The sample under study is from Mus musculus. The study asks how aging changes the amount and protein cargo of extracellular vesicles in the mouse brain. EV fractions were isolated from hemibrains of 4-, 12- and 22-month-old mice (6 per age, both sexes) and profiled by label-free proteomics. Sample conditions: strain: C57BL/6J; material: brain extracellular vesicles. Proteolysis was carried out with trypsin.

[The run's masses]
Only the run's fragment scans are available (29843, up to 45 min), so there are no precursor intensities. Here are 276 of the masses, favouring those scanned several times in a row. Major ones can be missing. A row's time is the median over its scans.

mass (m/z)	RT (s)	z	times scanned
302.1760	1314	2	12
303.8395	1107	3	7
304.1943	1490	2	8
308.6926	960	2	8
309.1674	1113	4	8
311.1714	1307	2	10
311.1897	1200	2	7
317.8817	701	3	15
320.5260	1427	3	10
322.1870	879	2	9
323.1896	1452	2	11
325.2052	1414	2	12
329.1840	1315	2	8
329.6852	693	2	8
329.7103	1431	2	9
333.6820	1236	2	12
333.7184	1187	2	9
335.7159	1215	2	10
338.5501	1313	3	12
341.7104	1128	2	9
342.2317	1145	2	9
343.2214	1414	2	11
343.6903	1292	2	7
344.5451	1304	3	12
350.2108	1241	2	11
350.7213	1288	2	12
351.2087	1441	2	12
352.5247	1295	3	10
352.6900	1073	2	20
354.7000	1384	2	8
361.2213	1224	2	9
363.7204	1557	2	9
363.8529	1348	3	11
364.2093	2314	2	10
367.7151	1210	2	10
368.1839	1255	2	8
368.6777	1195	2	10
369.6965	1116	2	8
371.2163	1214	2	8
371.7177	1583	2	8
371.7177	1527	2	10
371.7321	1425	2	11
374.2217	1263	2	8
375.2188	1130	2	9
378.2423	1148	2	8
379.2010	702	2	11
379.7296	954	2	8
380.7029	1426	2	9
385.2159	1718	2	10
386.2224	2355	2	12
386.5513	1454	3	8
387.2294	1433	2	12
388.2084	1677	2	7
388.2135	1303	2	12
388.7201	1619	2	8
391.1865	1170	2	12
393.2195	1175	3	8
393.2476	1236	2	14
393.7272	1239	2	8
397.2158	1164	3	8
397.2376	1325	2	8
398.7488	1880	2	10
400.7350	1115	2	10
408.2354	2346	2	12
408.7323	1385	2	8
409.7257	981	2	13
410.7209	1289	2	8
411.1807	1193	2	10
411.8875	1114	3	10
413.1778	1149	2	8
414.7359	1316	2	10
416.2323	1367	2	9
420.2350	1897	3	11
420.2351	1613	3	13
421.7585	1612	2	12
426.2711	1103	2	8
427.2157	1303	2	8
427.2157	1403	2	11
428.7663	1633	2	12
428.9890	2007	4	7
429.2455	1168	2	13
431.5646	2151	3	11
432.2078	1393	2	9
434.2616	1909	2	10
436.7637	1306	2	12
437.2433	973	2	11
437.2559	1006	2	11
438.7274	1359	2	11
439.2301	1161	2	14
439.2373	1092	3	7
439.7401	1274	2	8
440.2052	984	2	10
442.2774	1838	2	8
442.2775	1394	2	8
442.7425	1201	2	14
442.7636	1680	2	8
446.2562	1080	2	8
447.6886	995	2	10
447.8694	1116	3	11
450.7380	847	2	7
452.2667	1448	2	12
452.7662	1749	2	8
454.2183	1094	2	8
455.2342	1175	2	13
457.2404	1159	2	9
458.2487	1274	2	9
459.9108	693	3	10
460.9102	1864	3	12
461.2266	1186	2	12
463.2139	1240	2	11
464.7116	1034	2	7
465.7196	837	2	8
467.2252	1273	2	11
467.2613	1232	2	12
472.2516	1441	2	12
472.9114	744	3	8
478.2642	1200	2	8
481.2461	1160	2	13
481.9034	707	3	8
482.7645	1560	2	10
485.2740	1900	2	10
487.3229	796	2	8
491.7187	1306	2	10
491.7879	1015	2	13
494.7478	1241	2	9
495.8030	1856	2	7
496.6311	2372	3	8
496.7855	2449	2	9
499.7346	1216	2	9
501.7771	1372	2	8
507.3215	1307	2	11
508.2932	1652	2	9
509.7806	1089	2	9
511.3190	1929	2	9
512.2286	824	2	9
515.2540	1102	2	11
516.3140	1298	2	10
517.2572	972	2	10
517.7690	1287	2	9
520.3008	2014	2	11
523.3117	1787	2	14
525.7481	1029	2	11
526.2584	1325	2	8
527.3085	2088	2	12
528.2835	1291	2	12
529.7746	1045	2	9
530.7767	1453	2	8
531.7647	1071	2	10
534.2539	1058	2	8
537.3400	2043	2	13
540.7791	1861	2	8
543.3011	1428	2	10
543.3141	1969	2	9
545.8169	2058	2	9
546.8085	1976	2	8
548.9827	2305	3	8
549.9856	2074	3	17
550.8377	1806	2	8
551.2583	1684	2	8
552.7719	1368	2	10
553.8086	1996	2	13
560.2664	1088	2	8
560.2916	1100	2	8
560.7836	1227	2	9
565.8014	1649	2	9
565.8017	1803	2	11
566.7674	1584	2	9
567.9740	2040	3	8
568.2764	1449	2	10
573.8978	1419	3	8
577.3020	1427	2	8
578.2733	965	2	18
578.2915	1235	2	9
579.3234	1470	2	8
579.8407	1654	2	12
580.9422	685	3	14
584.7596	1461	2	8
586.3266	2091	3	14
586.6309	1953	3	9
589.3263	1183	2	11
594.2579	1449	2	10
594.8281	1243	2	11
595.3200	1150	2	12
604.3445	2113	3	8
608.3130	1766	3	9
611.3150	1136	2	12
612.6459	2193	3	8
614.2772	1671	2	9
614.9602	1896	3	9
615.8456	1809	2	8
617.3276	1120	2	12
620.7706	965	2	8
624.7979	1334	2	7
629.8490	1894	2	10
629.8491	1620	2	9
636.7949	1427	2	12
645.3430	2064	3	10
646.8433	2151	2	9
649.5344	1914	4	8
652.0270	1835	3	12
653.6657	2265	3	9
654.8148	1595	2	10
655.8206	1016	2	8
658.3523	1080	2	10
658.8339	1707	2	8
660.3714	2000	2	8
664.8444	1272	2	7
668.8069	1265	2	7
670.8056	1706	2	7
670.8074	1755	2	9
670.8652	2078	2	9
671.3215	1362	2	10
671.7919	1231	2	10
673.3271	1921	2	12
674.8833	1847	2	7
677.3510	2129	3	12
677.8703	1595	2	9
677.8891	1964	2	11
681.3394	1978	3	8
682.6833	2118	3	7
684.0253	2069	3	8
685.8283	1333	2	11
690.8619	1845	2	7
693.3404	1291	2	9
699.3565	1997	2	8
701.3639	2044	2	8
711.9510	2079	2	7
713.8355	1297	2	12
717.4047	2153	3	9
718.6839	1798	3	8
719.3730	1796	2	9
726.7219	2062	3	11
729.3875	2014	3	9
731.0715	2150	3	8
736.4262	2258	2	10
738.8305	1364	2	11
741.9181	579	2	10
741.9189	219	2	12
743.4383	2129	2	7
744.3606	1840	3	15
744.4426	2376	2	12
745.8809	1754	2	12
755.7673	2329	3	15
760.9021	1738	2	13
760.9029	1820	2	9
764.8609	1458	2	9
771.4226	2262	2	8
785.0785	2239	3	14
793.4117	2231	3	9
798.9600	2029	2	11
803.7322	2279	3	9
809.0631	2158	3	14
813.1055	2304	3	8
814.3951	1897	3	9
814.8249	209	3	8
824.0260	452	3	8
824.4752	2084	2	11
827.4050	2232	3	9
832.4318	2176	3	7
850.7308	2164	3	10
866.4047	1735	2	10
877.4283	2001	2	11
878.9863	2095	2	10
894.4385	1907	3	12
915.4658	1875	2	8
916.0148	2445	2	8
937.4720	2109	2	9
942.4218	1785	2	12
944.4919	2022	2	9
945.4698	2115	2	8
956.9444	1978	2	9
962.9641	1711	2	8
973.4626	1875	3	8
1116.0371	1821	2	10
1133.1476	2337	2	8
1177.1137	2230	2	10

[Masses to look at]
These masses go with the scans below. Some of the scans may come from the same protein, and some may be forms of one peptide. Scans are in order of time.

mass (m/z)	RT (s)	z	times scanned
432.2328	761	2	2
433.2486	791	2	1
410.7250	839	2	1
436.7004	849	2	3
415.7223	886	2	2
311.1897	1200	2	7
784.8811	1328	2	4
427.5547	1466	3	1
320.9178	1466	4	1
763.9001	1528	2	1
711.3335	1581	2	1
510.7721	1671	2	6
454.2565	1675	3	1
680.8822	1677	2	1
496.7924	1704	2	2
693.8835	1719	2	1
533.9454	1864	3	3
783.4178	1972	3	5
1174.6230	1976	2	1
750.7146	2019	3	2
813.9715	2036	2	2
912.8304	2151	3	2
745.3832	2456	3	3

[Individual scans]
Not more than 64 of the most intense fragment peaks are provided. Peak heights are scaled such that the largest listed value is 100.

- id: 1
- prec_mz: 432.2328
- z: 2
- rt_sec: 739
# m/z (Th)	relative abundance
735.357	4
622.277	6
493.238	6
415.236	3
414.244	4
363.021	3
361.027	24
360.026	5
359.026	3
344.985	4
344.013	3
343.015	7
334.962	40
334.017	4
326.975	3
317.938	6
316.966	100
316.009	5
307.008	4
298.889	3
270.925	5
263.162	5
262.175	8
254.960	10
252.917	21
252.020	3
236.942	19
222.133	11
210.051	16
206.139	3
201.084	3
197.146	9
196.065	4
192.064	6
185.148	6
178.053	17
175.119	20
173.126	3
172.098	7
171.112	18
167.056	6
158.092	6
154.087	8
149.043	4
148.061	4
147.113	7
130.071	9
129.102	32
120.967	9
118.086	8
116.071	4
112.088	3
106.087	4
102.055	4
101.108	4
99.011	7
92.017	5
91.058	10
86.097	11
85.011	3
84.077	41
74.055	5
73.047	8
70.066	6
Assigned peaks: y1 (175.12), y5 (493.24), y6 (622.28), y7 (735.36), y1-NH3 (158.09), a1 (101.11), immonium L/I (86.10), immonium E (102.06), immonium R-NH3 (112.09)
Peptide call: KLESSSGR
Confidence: very likely
Protein: Peptidyl-glycine alpha-amidating monooxygenase (Pam, P97467)

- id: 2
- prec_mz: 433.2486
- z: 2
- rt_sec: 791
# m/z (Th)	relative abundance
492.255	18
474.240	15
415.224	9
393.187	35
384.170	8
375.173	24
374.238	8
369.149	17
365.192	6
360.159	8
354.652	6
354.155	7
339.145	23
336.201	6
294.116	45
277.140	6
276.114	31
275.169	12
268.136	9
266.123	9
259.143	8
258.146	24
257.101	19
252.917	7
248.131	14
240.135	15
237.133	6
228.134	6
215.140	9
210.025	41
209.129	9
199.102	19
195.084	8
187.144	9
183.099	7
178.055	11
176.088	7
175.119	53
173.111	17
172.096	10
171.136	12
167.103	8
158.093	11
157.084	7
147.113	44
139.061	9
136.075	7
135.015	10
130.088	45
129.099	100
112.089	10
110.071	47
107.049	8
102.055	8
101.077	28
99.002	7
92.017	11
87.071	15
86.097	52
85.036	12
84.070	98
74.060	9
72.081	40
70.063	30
Assigned peaks: y1 (147.11), y2 (275.17), y3 (374.24), b4 (393.19), b5 (492.26), y1-NH3 (130.09), y2-NH3 (258.15), b4-H2O (375.17), b5-H2O (474.24), a3 (268.14), a4 (365.19), immonium P (70.06), immonium V (72.08), immonium H (110.07)
Peptide call: ASHPVVQK
Confidence: very likely
Protein: Midasin (Mdn1, A2ANY6)

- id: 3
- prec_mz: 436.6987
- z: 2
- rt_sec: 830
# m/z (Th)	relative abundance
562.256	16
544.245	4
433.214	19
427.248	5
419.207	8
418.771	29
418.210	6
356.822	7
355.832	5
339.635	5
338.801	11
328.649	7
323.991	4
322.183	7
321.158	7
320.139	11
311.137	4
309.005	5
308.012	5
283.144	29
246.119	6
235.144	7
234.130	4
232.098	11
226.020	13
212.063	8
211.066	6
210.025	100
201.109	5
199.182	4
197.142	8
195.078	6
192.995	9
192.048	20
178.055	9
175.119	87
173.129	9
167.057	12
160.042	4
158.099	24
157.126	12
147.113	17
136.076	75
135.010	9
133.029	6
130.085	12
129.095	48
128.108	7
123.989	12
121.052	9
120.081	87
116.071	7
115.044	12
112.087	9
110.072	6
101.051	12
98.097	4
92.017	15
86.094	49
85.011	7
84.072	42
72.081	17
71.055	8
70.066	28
Assigned peaks: y1 (175.12), y4 (433.21), y5 (562.26), b2 (311.14), y5-H2O (544.25), a2 (283.14), immonium R-NH3 (112.09), immonium F (120.08), immonium Y (136.08)
Peptide call: FYESGNR
Confidence: very likely
Protein: Acyl-coenzyme A thioesterase MBLAC2 (Mblac2, Q8BL86)

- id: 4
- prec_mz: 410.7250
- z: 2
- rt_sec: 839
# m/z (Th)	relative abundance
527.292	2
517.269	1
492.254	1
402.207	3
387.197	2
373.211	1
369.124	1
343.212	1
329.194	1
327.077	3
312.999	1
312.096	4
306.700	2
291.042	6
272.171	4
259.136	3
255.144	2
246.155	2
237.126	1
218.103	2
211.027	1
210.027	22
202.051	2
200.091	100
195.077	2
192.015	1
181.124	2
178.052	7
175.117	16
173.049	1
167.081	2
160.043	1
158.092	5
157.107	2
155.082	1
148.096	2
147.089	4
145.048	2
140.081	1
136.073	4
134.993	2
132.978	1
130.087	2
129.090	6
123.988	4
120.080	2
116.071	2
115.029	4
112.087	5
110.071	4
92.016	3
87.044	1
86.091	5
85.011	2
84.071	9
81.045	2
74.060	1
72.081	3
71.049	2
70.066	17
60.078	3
Assigned peaks: y1 (175.12), y3 (329.19), y5 (517.27), y5²⁺ (259.14), b4 (492.25), y1-H2O (157.11), y1-NH3 (158.09), parent-NH3²⁺ (402.21), immonium P (70.07), immonium T (74.06), immonium R-NH3 (112.09), immonium F (120.08)
Peptide call: RFTSPGR
Confidence: likely
Protein: 1-acyl-sn-glycerol-3-phosphate acyltransferase alpha (Agpat1, O35083), if the peptide is right

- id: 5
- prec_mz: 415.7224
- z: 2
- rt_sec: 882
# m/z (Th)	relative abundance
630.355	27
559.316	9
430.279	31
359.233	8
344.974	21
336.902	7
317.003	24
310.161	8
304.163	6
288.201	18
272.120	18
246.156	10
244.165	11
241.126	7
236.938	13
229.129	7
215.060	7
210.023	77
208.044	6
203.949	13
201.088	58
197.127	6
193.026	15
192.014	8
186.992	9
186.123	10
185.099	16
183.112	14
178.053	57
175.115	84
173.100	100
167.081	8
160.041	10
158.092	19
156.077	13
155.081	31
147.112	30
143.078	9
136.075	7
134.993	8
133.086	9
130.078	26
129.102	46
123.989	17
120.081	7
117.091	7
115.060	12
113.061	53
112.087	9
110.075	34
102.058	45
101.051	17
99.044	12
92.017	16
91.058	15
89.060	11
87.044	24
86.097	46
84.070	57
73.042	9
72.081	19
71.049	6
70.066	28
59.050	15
Assigned peaks: y2 (246.16), y4 (430.28), y5 (559.32), y6 (630.36), b2 (201.09), b3 (272.12), y1-NH3 (158.09), y2-NH3 (229.13), immonium L/I (86.10), immonium R-NH3 (112.09)
Peptide call: AEAEALAR
Confidence: near certain
Protein: Acyl-coenzyme A thioesterase MBLAC2 (Mblac2, Q8BL86)

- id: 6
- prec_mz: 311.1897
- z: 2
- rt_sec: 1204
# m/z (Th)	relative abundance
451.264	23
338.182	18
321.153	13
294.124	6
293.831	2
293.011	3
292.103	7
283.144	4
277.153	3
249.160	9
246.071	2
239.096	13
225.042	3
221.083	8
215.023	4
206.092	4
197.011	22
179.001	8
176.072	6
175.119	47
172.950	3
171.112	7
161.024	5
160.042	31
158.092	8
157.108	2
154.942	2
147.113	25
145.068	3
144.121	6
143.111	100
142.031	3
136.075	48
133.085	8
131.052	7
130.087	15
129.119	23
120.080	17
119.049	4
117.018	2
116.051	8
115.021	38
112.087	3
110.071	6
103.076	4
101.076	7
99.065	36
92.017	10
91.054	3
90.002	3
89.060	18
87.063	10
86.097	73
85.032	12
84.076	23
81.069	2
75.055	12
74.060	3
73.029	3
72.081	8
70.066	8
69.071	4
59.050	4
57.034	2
Assigned peaks: nothing assigned
Peptide call: none found

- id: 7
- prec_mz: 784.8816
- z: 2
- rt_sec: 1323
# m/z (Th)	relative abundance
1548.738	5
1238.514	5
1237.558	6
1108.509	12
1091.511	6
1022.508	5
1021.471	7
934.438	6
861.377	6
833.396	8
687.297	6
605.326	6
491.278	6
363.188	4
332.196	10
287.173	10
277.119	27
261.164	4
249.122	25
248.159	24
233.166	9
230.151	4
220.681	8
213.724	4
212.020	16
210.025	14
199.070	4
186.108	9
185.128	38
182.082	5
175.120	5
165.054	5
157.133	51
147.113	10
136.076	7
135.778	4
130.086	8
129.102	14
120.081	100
Assigned peaks: y1 (147.11), y2 (248.16), y3 (363.19), y4 (491.28), y5 (605.33), y7 (833.40), y8 (934.44), y9 (1021.47), y10 (1108.51), y11 (1237.56), b2 (185.13), b3 (332.20), y1-H2O (129.10), y1-NH3 (130.09), y2-H2O (230.15), y10-NH3 (1091.51), a2 (157.13), internal FE-CO (249.12), internal FE (277.12), immonium F (120.08)
Peptide call: ALFESSTNNNKDTK
Confidence: near certain
Protein: Unconventional myosin-VI (Myo6, Q64331)

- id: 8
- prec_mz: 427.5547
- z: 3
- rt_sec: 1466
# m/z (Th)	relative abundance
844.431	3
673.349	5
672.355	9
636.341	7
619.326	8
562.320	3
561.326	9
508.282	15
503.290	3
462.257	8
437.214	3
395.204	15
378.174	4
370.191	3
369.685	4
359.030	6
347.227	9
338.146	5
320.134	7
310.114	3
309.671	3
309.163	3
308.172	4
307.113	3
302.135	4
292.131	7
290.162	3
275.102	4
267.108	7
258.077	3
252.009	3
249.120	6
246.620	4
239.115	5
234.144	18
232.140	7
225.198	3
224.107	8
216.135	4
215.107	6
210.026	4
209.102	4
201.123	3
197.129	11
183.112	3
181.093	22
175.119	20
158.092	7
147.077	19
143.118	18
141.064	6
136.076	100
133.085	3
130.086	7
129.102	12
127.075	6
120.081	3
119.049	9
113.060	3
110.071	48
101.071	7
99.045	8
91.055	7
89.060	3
Assigned peaks: y1 (175.12), y2 (232.14), y3 (395.20), y4 (508.28), y5 (636.34), y7 (844.43), b3 (308.17), b4 (437.21), y1-NH3 (158.09), y3-NH3 (378.17), y5-NH3 (619.33), b3-H2O (290.16), a2 (143.12), internal AH (209.10), internal HE-CO (239.12), internal HE (267.11), internal HEA-H2O (320.13), internal HEA (338.15), immonium Q (101.07), immonium H (110.07), immonium Y (136.08)
Peptide call: GLHEAHQLYGR
Confidence: near certain
Protein: Glutathione hydrolase 7 (Ggt7, Q99JP7)

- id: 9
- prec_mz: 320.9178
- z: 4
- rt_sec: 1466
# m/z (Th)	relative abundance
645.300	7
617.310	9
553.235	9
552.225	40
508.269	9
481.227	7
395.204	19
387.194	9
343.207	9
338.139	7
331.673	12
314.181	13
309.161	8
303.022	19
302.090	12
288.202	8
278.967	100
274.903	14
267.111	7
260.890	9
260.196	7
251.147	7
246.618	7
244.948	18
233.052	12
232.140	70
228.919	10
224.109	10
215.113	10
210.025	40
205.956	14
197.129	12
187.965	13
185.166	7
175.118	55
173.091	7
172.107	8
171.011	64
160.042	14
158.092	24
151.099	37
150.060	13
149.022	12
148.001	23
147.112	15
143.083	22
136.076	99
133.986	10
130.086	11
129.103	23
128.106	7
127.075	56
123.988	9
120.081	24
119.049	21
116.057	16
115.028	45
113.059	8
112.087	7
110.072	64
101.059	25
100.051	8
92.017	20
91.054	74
The same neutral mass as scan 8, at another charge and at about the same time. The peaks in common include scan 8's y1, y2 and y3.
Assigned peaks: y1 (175.12), y2 (232.14), y3 (395.20), b6 (645.30), b7²⁺ (387.19), y1-NH3 (158.09), y2-NH3 (215.11), a6 (617.31), immonium H (110.07), immonium R-NH3 (112.09), immonium Y (136.08)
Peptide call: GLHEAHQLYGR
Confidence: near certain
Protein: Glutathione hydrolase 7 (Ggt7, Q99JP7)

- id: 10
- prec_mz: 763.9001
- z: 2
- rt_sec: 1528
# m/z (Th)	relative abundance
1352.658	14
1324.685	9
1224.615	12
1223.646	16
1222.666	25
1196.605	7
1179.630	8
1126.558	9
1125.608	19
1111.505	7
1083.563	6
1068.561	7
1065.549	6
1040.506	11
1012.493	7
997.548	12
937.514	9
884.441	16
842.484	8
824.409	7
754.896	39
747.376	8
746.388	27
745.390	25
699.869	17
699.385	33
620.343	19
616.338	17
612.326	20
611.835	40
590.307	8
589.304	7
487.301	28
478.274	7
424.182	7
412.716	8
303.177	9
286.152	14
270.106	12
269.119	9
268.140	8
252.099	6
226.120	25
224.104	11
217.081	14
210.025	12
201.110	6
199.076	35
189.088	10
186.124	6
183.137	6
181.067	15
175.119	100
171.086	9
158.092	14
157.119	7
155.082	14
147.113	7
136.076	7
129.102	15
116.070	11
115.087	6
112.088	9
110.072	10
Assigned peaks: y1 (175.12), y2 (303.18), y4 (487.30), y5 (616.34), y6 (745.39), y11²⁺ (620.34), y13²⁺ (699.39), b2 (217.08), b10 (1040.51), b12 (1224.62), b13 (1352.66), y1-NH3 (158.09), y2-NH3 (286.15), y7-NH3 (884.44), y8-NH3 (997.55), y9-NH3 (1068.56), y10-NH3 (1125.61), y11-NH3 (1222.67), y11-NH3²⁺ (611.84), b3-H2O (270.11), b5-H2O (424.18), a2 (189.09), a13 (1324.69), parent-H2O²⁺ (754.90), internal PG (155.08), internal APG (226.12), immonium R-NH3 (112.09)
Peptide call: ESAPGALREEALQR
Confidence: near certain
Protein: Glutathione hydrolase 7 (Ggt7, Q99JP7)

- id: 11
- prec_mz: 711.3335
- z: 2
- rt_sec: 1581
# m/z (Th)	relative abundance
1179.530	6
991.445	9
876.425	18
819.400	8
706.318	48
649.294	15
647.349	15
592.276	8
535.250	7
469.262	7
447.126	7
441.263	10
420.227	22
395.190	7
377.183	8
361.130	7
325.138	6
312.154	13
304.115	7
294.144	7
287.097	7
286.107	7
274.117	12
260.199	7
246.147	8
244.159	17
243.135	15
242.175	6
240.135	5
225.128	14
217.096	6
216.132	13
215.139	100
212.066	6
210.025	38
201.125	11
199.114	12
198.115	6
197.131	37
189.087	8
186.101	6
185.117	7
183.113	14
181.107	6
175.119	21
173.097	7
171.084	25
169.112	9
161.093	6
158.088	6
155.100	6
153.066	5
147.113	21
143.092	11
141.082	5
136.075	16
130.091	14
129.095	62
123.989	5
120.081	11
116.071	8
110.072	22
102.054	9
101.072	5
Assigned peaks: y1 (147.11), y2 (260.20), y3 (420.23), y4 (535.25), y5 (592.28), y6 (649.29), y7 (706.32), y8 (819.40), y9 (876.43), y10 (991.45), y12 (1179.53), b2 (243.14), b3-H2O (312.15), a1 (102.05), a2 (215.14), internal GGGD (287.10), internal STD (304.12)
Peptide call: EISTDGLGGGDC[Carbamidomethyl]LK
Confidence: near certain
Protein: 1-acyl-sn-glycerol-3-phosphate acyltransferase alpha (Agpat1, O35083)

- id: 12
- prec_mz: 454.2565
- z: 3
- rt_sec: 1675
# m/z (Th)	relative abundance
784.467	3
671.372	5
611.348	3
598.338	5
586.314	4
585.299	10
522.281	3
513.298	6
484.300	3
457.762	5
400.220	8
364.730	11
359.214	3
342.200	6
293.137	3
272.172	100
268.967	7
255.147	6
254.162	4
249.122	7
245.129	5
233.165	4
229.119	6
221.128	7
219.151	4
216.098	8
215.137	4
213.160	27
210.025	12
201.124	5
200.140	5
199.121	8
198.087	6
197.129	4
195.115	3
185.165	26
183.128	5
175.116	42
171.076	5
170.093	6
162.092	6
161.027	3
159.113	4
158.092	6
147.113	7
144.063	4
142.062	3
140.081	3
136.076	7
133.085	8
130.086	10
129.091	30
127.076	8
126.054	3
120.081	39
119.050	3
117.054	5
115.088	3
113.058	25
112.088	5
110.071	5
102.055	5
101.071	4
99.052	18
Assigned peaks: y2 (272.17), y7 (784.47), b2 (216.10), y1-NH3 (158.09), y2-H2O (254.16), y2-NH3 (255.15), b2-H2O (198.09), internal GVKD (400.22), immonium R-NH3 (112.09), immonium F (120.08)
Peptide call: TNTFIIGVKDPR
Confidence: very likely
Protein: Glutathione hydrolase 7 (Ggt7, Q99JP7)

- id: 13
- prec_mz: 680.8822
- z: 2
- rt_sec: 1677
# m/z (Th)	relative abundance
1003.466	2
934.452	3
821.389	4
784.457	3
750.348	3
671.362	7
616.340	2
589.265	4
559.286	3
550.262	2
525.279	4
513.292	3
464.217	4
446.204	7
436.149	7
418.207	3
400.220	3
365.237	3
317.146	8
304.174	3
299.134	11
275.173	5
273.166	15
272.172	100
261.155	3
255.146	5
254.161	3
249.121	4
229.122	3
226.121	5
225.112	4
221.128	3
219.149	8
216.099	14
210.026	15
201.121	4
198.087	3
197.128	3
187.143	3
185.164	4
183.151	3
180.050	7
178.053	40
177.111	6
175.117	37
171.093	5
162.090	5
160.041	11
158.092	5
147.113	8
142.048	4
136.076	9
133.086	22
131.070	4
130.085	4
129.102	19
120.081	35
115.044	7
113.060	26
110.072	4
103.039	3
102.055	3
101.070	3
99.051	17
Same neutral mass as scan 12, at another charge and at about the same time. Recurring here: that scan's b2, y2 and y7.
Assigned peaks: y1 (175.12), y2 (272.17), y7 (784.46), b2 (216.10), b3 (317.15), b4 (464.22), y1-NH3 (158.09), y2-H2O (254.16), y2-NH3 (255.15), b2-H2O (198.09), b3-H2O (299.13), b4-H2O (446.20), b5-H2O (559.29), internal TF-CO (221.13), internal TF (249.12), internal GVKD (400.22), immonium F (120.08)
Peptide call: TNTFIIGVKDPR
Confidence: near certain
Protein: Glutathione hydrolase 7 (Ggt7, Q99JP7)

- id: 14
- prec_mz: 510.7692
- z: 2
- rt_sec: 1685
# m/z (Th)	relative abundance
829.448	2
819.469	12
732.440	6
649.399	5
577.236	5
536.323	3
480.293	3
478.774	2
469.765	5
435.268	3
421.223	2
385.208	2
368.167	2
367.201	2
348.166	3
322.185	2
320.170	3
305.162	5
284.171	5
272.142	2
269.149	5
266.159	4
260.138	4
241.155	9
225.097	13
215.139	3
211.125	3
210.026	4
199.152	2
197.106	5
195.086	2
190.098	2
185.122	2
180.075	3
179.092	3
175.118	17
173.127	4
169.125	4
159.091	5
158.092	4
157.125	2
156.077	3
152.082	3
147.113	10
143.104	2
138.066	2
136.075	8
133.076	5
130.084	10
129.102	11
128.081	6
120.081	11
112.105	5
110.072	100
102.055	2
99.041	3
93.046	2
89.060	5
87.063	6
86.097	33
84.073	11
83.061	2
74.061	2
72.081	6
Assigned peaks: y1 (175.12), y2 (322.19), y3 (435.27), y5 (649.40), b2 (225.10), y1-NH3 (158.09), y2-NH3 (305.16), y6-CH4SO (732.44), y7-CH4SO (819.47), internal LT (215.14), immonium T (74.06), immonium L/I (86.10), immonium H (110.07), immonium F (120.08)
Peptide call: HSM[Oxidation]LTIFR
Confidence: near certain
Protein: 1-acyl-sn-glycerol-3-phosphate acyltransferase alpha (Agpat1, O35083)

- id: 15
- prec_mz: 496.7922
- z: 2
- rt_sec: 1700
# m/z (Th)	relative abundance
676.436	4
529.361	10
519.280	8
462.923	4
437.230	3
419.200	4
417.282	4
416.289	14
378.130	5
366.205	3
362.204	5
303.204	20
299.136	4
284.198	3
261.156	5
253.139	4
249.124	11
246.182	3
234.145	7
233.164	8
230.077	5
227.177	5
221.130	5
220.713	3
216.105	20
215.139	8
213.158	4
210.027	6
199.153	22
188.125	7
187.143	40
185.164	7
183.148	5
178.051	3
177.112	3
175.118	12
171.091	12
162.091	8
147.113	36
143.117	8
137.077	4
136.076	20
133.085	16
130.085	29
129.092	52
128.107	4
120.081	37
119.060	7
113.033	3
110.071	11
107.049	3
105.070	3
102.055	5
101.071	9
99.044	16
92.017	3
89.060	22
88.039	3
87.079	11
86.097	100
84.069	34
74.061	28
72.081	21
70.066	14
Assigned peaks: y1 (147.11), y2 (246.18), y3 (303.20), y4 (416.29), y5 (529.36), y6 (676.44), y1-NH3 (130.09), b3-H2O (299.14), a1 (74.06), internal IIG (284.20), immonium V (72.08), immonium L/I (86.10), immonium F (120.08)
Peptide call: TNTFIIGVK
Confidence: near certain
Protein: Glutathione hydrolase 7 (Ggt7, Q99JP7)

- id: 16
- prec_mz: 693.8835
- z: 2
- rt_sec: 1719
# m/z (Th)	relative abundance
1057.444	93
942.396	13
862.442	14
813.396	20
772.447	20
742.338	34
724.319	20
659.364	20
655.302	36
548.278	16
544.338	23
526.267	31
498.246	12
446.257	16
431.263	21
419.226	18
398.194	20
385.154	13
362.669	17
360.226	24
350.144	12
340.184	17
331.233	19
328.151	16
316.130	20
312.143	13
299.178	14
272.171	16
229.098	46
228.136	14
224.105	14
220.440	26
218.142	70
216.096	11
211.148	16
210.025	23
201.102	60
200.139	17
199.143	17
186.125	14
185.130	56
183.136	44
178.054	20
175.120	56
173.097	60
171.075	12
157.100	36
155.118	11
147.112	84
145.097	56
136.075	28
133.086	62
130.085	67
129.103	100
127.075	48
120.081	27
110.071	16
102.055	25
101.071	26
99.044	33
Assigned peaks: y1 (147.11), y3 (360.23), y4 (431.26), y5 (544.34), y6 (659.36), y7 (772.45), y1-H2O (129.10), y1-NH3 (130.09), a2 (145.10)
Peptide call: TALNNTLDLANVK
Confidence: near certain
Protein: WASH complex subunit 5 (Washc5, Q8C2E7)

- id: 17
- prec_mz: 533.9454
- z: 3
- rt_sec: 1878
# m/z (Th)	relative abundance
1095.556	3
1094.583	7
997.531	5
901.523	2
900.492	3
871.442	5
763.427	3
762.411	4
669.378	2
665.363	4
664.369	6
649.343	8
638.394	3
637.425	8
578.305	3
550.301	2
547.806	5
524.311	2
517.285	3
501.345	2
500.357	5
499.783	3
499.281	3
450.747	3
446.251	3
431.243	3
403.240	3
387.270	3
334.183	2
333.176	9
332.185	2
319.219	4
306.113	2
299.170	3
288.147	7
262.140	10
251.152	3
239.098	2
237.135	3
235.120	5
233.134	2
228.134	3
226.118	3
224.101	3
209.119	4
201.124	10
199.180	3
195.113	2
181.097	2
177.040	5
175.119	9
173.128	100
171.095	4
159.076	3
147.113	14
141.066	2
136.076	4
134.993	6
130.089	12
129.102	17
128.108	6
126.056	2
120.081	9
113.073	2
Assigned peaks: y1 (147.11), y2 (262.14), y3 (333.18), y6 (664.37), y7 (763.43), y8 (900.49), y8²⁺ (450.75), y9 (997.53), y9²⁺ (499.28), y10 (1094.58), y10²⁺ (547.81), b2 (201.12), y1-H2O (129.10), a2 (173.13), internal GT-H2O (141.07), internal GT (159.08), internal PP (195.11), internal PH (235.12), internal HV (237.14), internal GTM[Oxidation] (306.11), internal PPHV (431.24), internal PPHVF (578.31), internal PPHVFA (649.34), immonium F (120.08), y9²⁺+i (499.78)
Peptide call: SLGTM[Oxidation]PPHVFAIADK
Confidence: near certain
Protein: Unconventional myosin-VI (Myo6, Q64331)

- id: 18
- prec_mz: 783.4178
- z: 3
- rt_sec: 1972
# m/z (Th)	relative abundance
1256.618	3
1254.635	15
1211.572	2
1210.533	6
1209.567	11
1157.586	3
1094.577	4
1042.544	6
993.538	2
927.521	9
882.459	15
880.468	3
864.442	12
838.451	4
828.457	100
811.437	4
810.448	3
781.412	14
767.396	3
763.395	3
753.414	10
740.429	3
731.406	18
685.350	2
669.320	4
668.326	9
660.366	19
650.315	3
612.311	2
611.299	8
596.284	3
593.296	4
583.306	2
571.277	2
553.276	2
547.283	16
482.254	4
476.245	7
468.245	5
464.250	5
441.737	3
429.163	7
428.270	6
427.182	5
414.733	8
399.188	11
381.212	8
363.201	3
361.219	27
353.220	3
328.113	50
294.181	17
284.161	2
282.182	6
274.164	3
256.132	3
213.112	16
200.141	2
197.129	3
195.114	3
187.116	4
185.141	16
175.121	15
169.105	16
Assigned peaks: y1 (175.12), y3 (361.22), y4 (476.25), y5 (547.28), y6 (660.37), y7 (731.41), y8 (828.46), y8²⁺ (414.73), y9 (927.52), y10 (1042.54), y11 (1157.59), y12 (1254.64), y15²⁺ (763.40), b9 (880.47), y8-H2O (810.45), y8-NH3 (811.44), internal PP (195.11), internal PV (197.13), internal PAL (282.18), internal PVS (284.16), internal PPV (294.18), internal PDD (328.11), internal PALA (353.22), internal PPVS (381.21), internal PDDV (427.18), internal TPDD (429.16), internal PALAD (468.25), internal PPVSTE (611.30)
Peptide call: VLPPVSTEGLTPDDVPALADSVR
Confidence: near certain
Protein: 1-acyl-sn-glycerol-3-phosphate acyltransferase alpha (Agpat1, O35083)

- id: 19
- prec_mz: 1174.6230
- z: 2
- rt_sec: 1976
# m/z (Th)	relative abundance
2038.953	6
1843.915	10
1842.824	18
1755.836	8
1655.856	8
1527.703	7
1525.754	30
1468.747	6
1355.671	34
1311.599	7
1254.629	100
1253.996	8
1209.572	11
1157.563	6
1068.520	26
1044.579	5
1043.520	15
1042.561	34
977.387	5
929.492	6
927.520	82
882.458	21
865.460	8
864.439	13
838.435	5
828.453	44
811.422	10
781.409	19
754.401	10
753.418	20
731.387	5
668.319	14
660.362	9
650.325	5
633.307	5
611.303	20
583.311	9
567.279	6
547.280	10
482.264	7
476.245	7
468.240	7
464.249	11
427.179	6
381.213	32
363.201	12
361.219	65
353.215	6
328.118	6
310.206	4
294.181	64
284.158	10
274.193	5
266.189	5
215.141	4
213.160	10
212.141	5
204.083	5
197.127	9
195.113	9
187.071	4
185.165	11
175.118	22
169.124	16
The same neutral mass as scan 18, at another charge and at about the same time. The peaks in common include scan 18's y4, y5, y6, y8, y9, y10, y11 and y12.
Assigned peaks: y1 (175.12), y2 (274.19), y3 (361.22), y4 (476.25), y5 (547.28), y6 (660.36), y8 (828.45), y9 (927.52), y10 (1042.56), y11 (1157.56), y12 (1254.63), y13 (1355.67), y14 (1468.75), b2 (213.16), y8-NH3 (811.42), y15-H2O²⁺ (754.40), a2 (185.17), internal EG (187.07), internal PP (195.11), internal PV (197.13), internal PVS (284.16), internal PPV (294.18), internal PALA (353.22), internal PPVS (381.21), internal PDDV (427.18), internal PALAD (468.24), internal PPVSTE (611.30)
Peptide call: VLPPVSTEGLTPDDVPALADSVR
Confidence: near certain
Protein: 1-acyl-sn-glycerol-3-phosphate acyltransferase alpha (Agpat1, O35083)

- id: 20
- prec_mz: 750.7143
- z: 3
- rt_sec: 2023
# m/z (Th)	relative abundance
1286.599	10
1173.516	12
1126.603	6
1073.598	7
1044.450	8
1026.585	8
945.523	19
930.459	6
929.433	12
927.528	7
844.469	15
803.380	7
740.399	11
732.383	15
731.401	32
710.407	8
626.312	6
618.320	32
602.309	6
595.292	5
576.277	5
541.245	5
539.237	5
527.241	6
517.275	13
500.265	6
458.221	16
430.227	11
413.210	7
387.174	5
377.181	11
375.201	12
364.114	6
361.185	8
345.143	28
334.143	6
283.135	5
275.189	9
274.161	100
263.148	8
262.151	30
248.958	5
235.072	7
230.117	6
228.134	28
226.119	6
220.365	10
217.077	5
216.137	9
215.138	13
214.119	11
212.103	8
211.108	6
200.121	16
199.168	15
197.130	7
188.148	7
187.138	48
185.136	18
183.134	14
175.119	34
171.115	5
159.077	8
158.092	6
Assigned peaks: y1 (175.12), y4 (517.28), y5 (618.32), y6 (731.40), y8 (945.52), y9 (1073.60), b2 (159.08), b4 (345.14), b5 (458.22), y1-NH3 (158.09), y8-H2O (927.53), y10-H2O (1126.60), b6-H2O (527.24), b7-H2O (626.31), internal SVM[Oxidation] (334.14)
Peptide call: TGDAISVM[Oxidation]SEVAQTLLTQDVR
Confidence: very likely
Protein: 1-acyl-sn-glycerol-3-phosphate acyltransferase alpha (Agpat1, O35083)

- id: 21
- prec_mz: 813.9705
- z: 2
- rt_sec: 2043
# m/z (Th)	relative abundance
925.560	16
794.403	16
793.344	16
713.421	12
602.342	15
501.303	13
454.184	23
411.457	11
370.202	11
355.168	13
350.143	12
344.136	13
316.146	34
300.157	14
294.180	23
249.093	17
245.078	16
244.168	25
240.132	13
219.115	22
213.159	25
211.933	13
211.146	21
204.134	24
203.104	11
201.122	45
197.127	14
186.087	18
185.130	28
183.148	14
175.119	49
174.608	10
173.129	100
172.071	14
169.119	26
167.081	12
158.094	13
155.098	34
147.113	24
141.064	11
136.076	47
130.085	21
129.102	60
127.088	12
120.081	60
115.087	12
Assigned peaks: y1 (147.11), y2 (244.17), y5 (501.30), y6 (602.34), y9 (925.56), b2 (201.12), b3 (316.15), y1-H2O (129.10), y1-NH3 (130.09), y4-H2O (370.20), a2 (173.13)
Peptide call: SIDSSIVLPLTLGSPK
Confidence: very likely
Protein: Endoplasmic reticulum transmembrane helix translocase (Atp13a1, Q9EPE9)

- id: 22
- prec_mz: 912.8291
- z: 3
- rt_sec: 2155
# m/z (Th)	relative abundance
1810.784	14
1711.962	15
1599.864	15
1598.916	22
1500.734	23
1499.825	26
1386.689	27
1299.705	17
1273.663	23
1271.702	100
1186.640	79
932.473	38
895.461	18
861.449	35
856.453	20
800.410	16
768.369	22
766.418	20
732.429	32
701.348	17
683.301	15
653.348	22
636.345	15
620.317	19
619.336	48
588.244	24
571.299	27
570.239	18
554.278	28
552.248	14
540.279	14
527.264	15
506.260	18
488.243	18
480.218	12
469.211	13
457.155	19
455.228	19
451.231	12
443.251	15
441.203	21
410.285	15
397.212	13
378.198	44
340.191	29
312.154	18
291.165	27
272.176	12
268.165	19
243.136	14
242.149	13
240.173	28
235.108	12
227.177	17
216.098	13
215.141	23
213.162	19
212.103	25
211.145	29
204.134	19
Assigned peaks: y2 (204.13), y3 (291.17), y4 (378.20), y5 (506.26), y6 (619.34), y7 (732.43), y12 (1271.70), y12²⁺ (636.35), y14 (1499.83), y16 (1711.96), y5-H2O (488.24), internal LGP (268.17), internal DTIL (443.25), internal DPNK (455.23), internal PNKAE (540.28)
Peptide call: GLGPIEEDTILVIDPNKAEILQSSGK
Confidence: very likely
Protein: Peptidyl-glycine alpha-amidating monooxygenase (Pam, P97467)

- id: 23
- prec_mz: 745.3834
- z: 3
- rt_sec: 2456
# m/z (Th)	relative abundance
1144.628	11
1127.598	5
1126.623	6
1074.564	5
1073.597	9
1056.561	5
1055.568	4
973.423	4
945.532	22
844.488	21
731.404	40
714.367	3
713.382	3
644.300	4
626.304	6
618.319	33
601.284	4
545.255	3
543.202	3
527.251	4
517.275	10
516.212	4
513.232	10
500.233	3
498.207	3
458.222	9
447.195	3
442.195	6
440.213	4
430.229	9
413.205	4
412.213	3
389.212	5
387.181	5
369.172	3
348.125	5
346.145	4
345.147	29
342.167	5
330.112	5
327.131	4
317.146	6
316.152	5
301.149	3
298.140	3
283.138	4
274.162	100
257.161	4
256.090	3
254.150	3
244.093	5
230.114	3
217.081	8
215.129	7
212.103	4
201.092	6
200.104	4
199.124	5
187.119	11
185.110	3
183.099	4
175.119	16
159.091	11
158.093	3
Against scan 20, this peptide measures about 15.99 Da lighter. The peaks in common include that scan's b5, y1, y4, y5, y6, y8 and y9.
Assigned peaks: y1 (175.12), y3 (389.21), y4 (517.28), y5 (618.32), y6 (731.40), y7 (844.49), y8 (945.53), y9 (1073.60), y10 (1144.63), b5 (458.22), b6 (545.26), y1-NH3 (158.09), y2-NH3 (257.16), y5-NH3 (601.28), y5-NH3²⁺ (301.15), y6-NH3 (714.37), y9-H2O (1055.57), y9-NH3 (1056.56), y10-H2O (1126.62), y10-NH3 (1127.60), b3-H2O (256.09), b4-H2O (327.13), b5-H2O (440.21), b6-H2O (527.25), b7-H2O (626.30), b10-H2O (973.42), a5 (430.23), internal AQ (200.10), internal QT-H2O (212.10), internal SE (217.08), internal QT (230.11), internal QD (244.09), internal SEV-H2O (298.14), internal SEV (316.15)
Peptide call: TGDAISVMSEVAQTLLTQDVR
Confidence: near certain
Protein: 1-acyl-sn-glycerol-3-phosphate acyltransferase alpha (Agpat1, O35083)

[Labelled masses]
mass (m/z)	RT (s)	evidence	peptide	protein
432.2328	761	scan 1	KLESSSGR	Pam
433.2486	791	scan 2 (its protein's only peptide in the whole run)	ASHPVVQK	Mdn1 (rests on one peptide)
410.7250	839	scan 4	RFTSPGR (uncertain)	Agpat1, if the peptide is right
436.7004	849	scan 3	FYESGNR	Mblac2
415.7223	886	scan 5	AEAEALAR	Mblac2
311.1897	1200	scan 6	unassigned	-
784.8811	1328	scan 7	ALFESSTNNNKDTK	Myo6
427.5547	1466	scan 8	GLHEAHQLYGR	Ggt7
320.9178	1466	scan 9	GLHEAHQLYGR	Ggt7
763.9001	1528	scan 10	ESAPGALREEALQR	Ggt7
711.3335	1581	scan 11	EISTDGLGGGDC[Carbamidomethyl]LK	Agpat1
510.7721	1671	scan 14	HSM[Oxidation]LTIFR	Agpat1
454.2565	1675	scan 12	TNTFIIGVKDPR	Ggt7
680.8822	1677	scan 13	TNTFIIGVKDPR	Ggt7
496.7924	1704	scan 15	TNTFIIGVK	Ggt7
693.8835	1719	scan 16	TALNNTLDLANVK	Washc5
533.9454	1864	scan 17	SLGTM[Oxidation]PPHVFAIADK	Myo6
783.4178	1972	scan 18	VLPPVSTEGLTPDDVPALADSVR	Agpat1
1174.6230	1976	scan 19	VLPPVSTEGLTPDDVPALADSVR	Agpat1
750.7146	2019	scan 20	TGDAISVM[Oxidation]SEVAQTLLTQDVR	Agpat1
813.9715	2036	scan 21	SIDSSIVLPLTLGSPK	Atp13a1
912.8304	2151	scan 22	GLGPIEEDTILVIDPNKAEILQSSGK	Pam
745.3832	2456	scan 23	TGDAISVMSEVAQTLLTQDVR	Agpat1

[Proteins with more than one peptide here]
- Scans 1 and 22: 2 peptides of Peptidyl-glycine alpha-amidating monooxygenase (Pam, P97467). These scans cover residues 553-578 and 907-914 of its 979 residues.
- Scans 3 and 5: 2 peptides of Acyl-coenzyme A thioesterase MBLAC2 (Mblac2, Q8BL86). These scans cover residues 23-29 and 103-110 of its 279 residues.
- Scans 7 and 17: 2 peptides of Unconventional myosin-VI (Myo6, Q64331). These scans cover residues 119-133 and 619-632 of its 1262 residues.
- Scans 8, 9, 10, 12, 13 and 15: 4 peptides of Glutathione hydrolase 7 (Ggt7, Q99JP7). These scans cover residues 207-220, 238-248 and 641-652 of its 662 residues.
- Scans 11, 14, 18, 19, 20 and 23: 4 peptides of 1-acyl-sn-glycerol-3-phosphate acyltransferase alpha (Agpat1, O35083). These scans cover residues 149-169 and 231-275 of its 285 residues. Scan 4 may belong here too.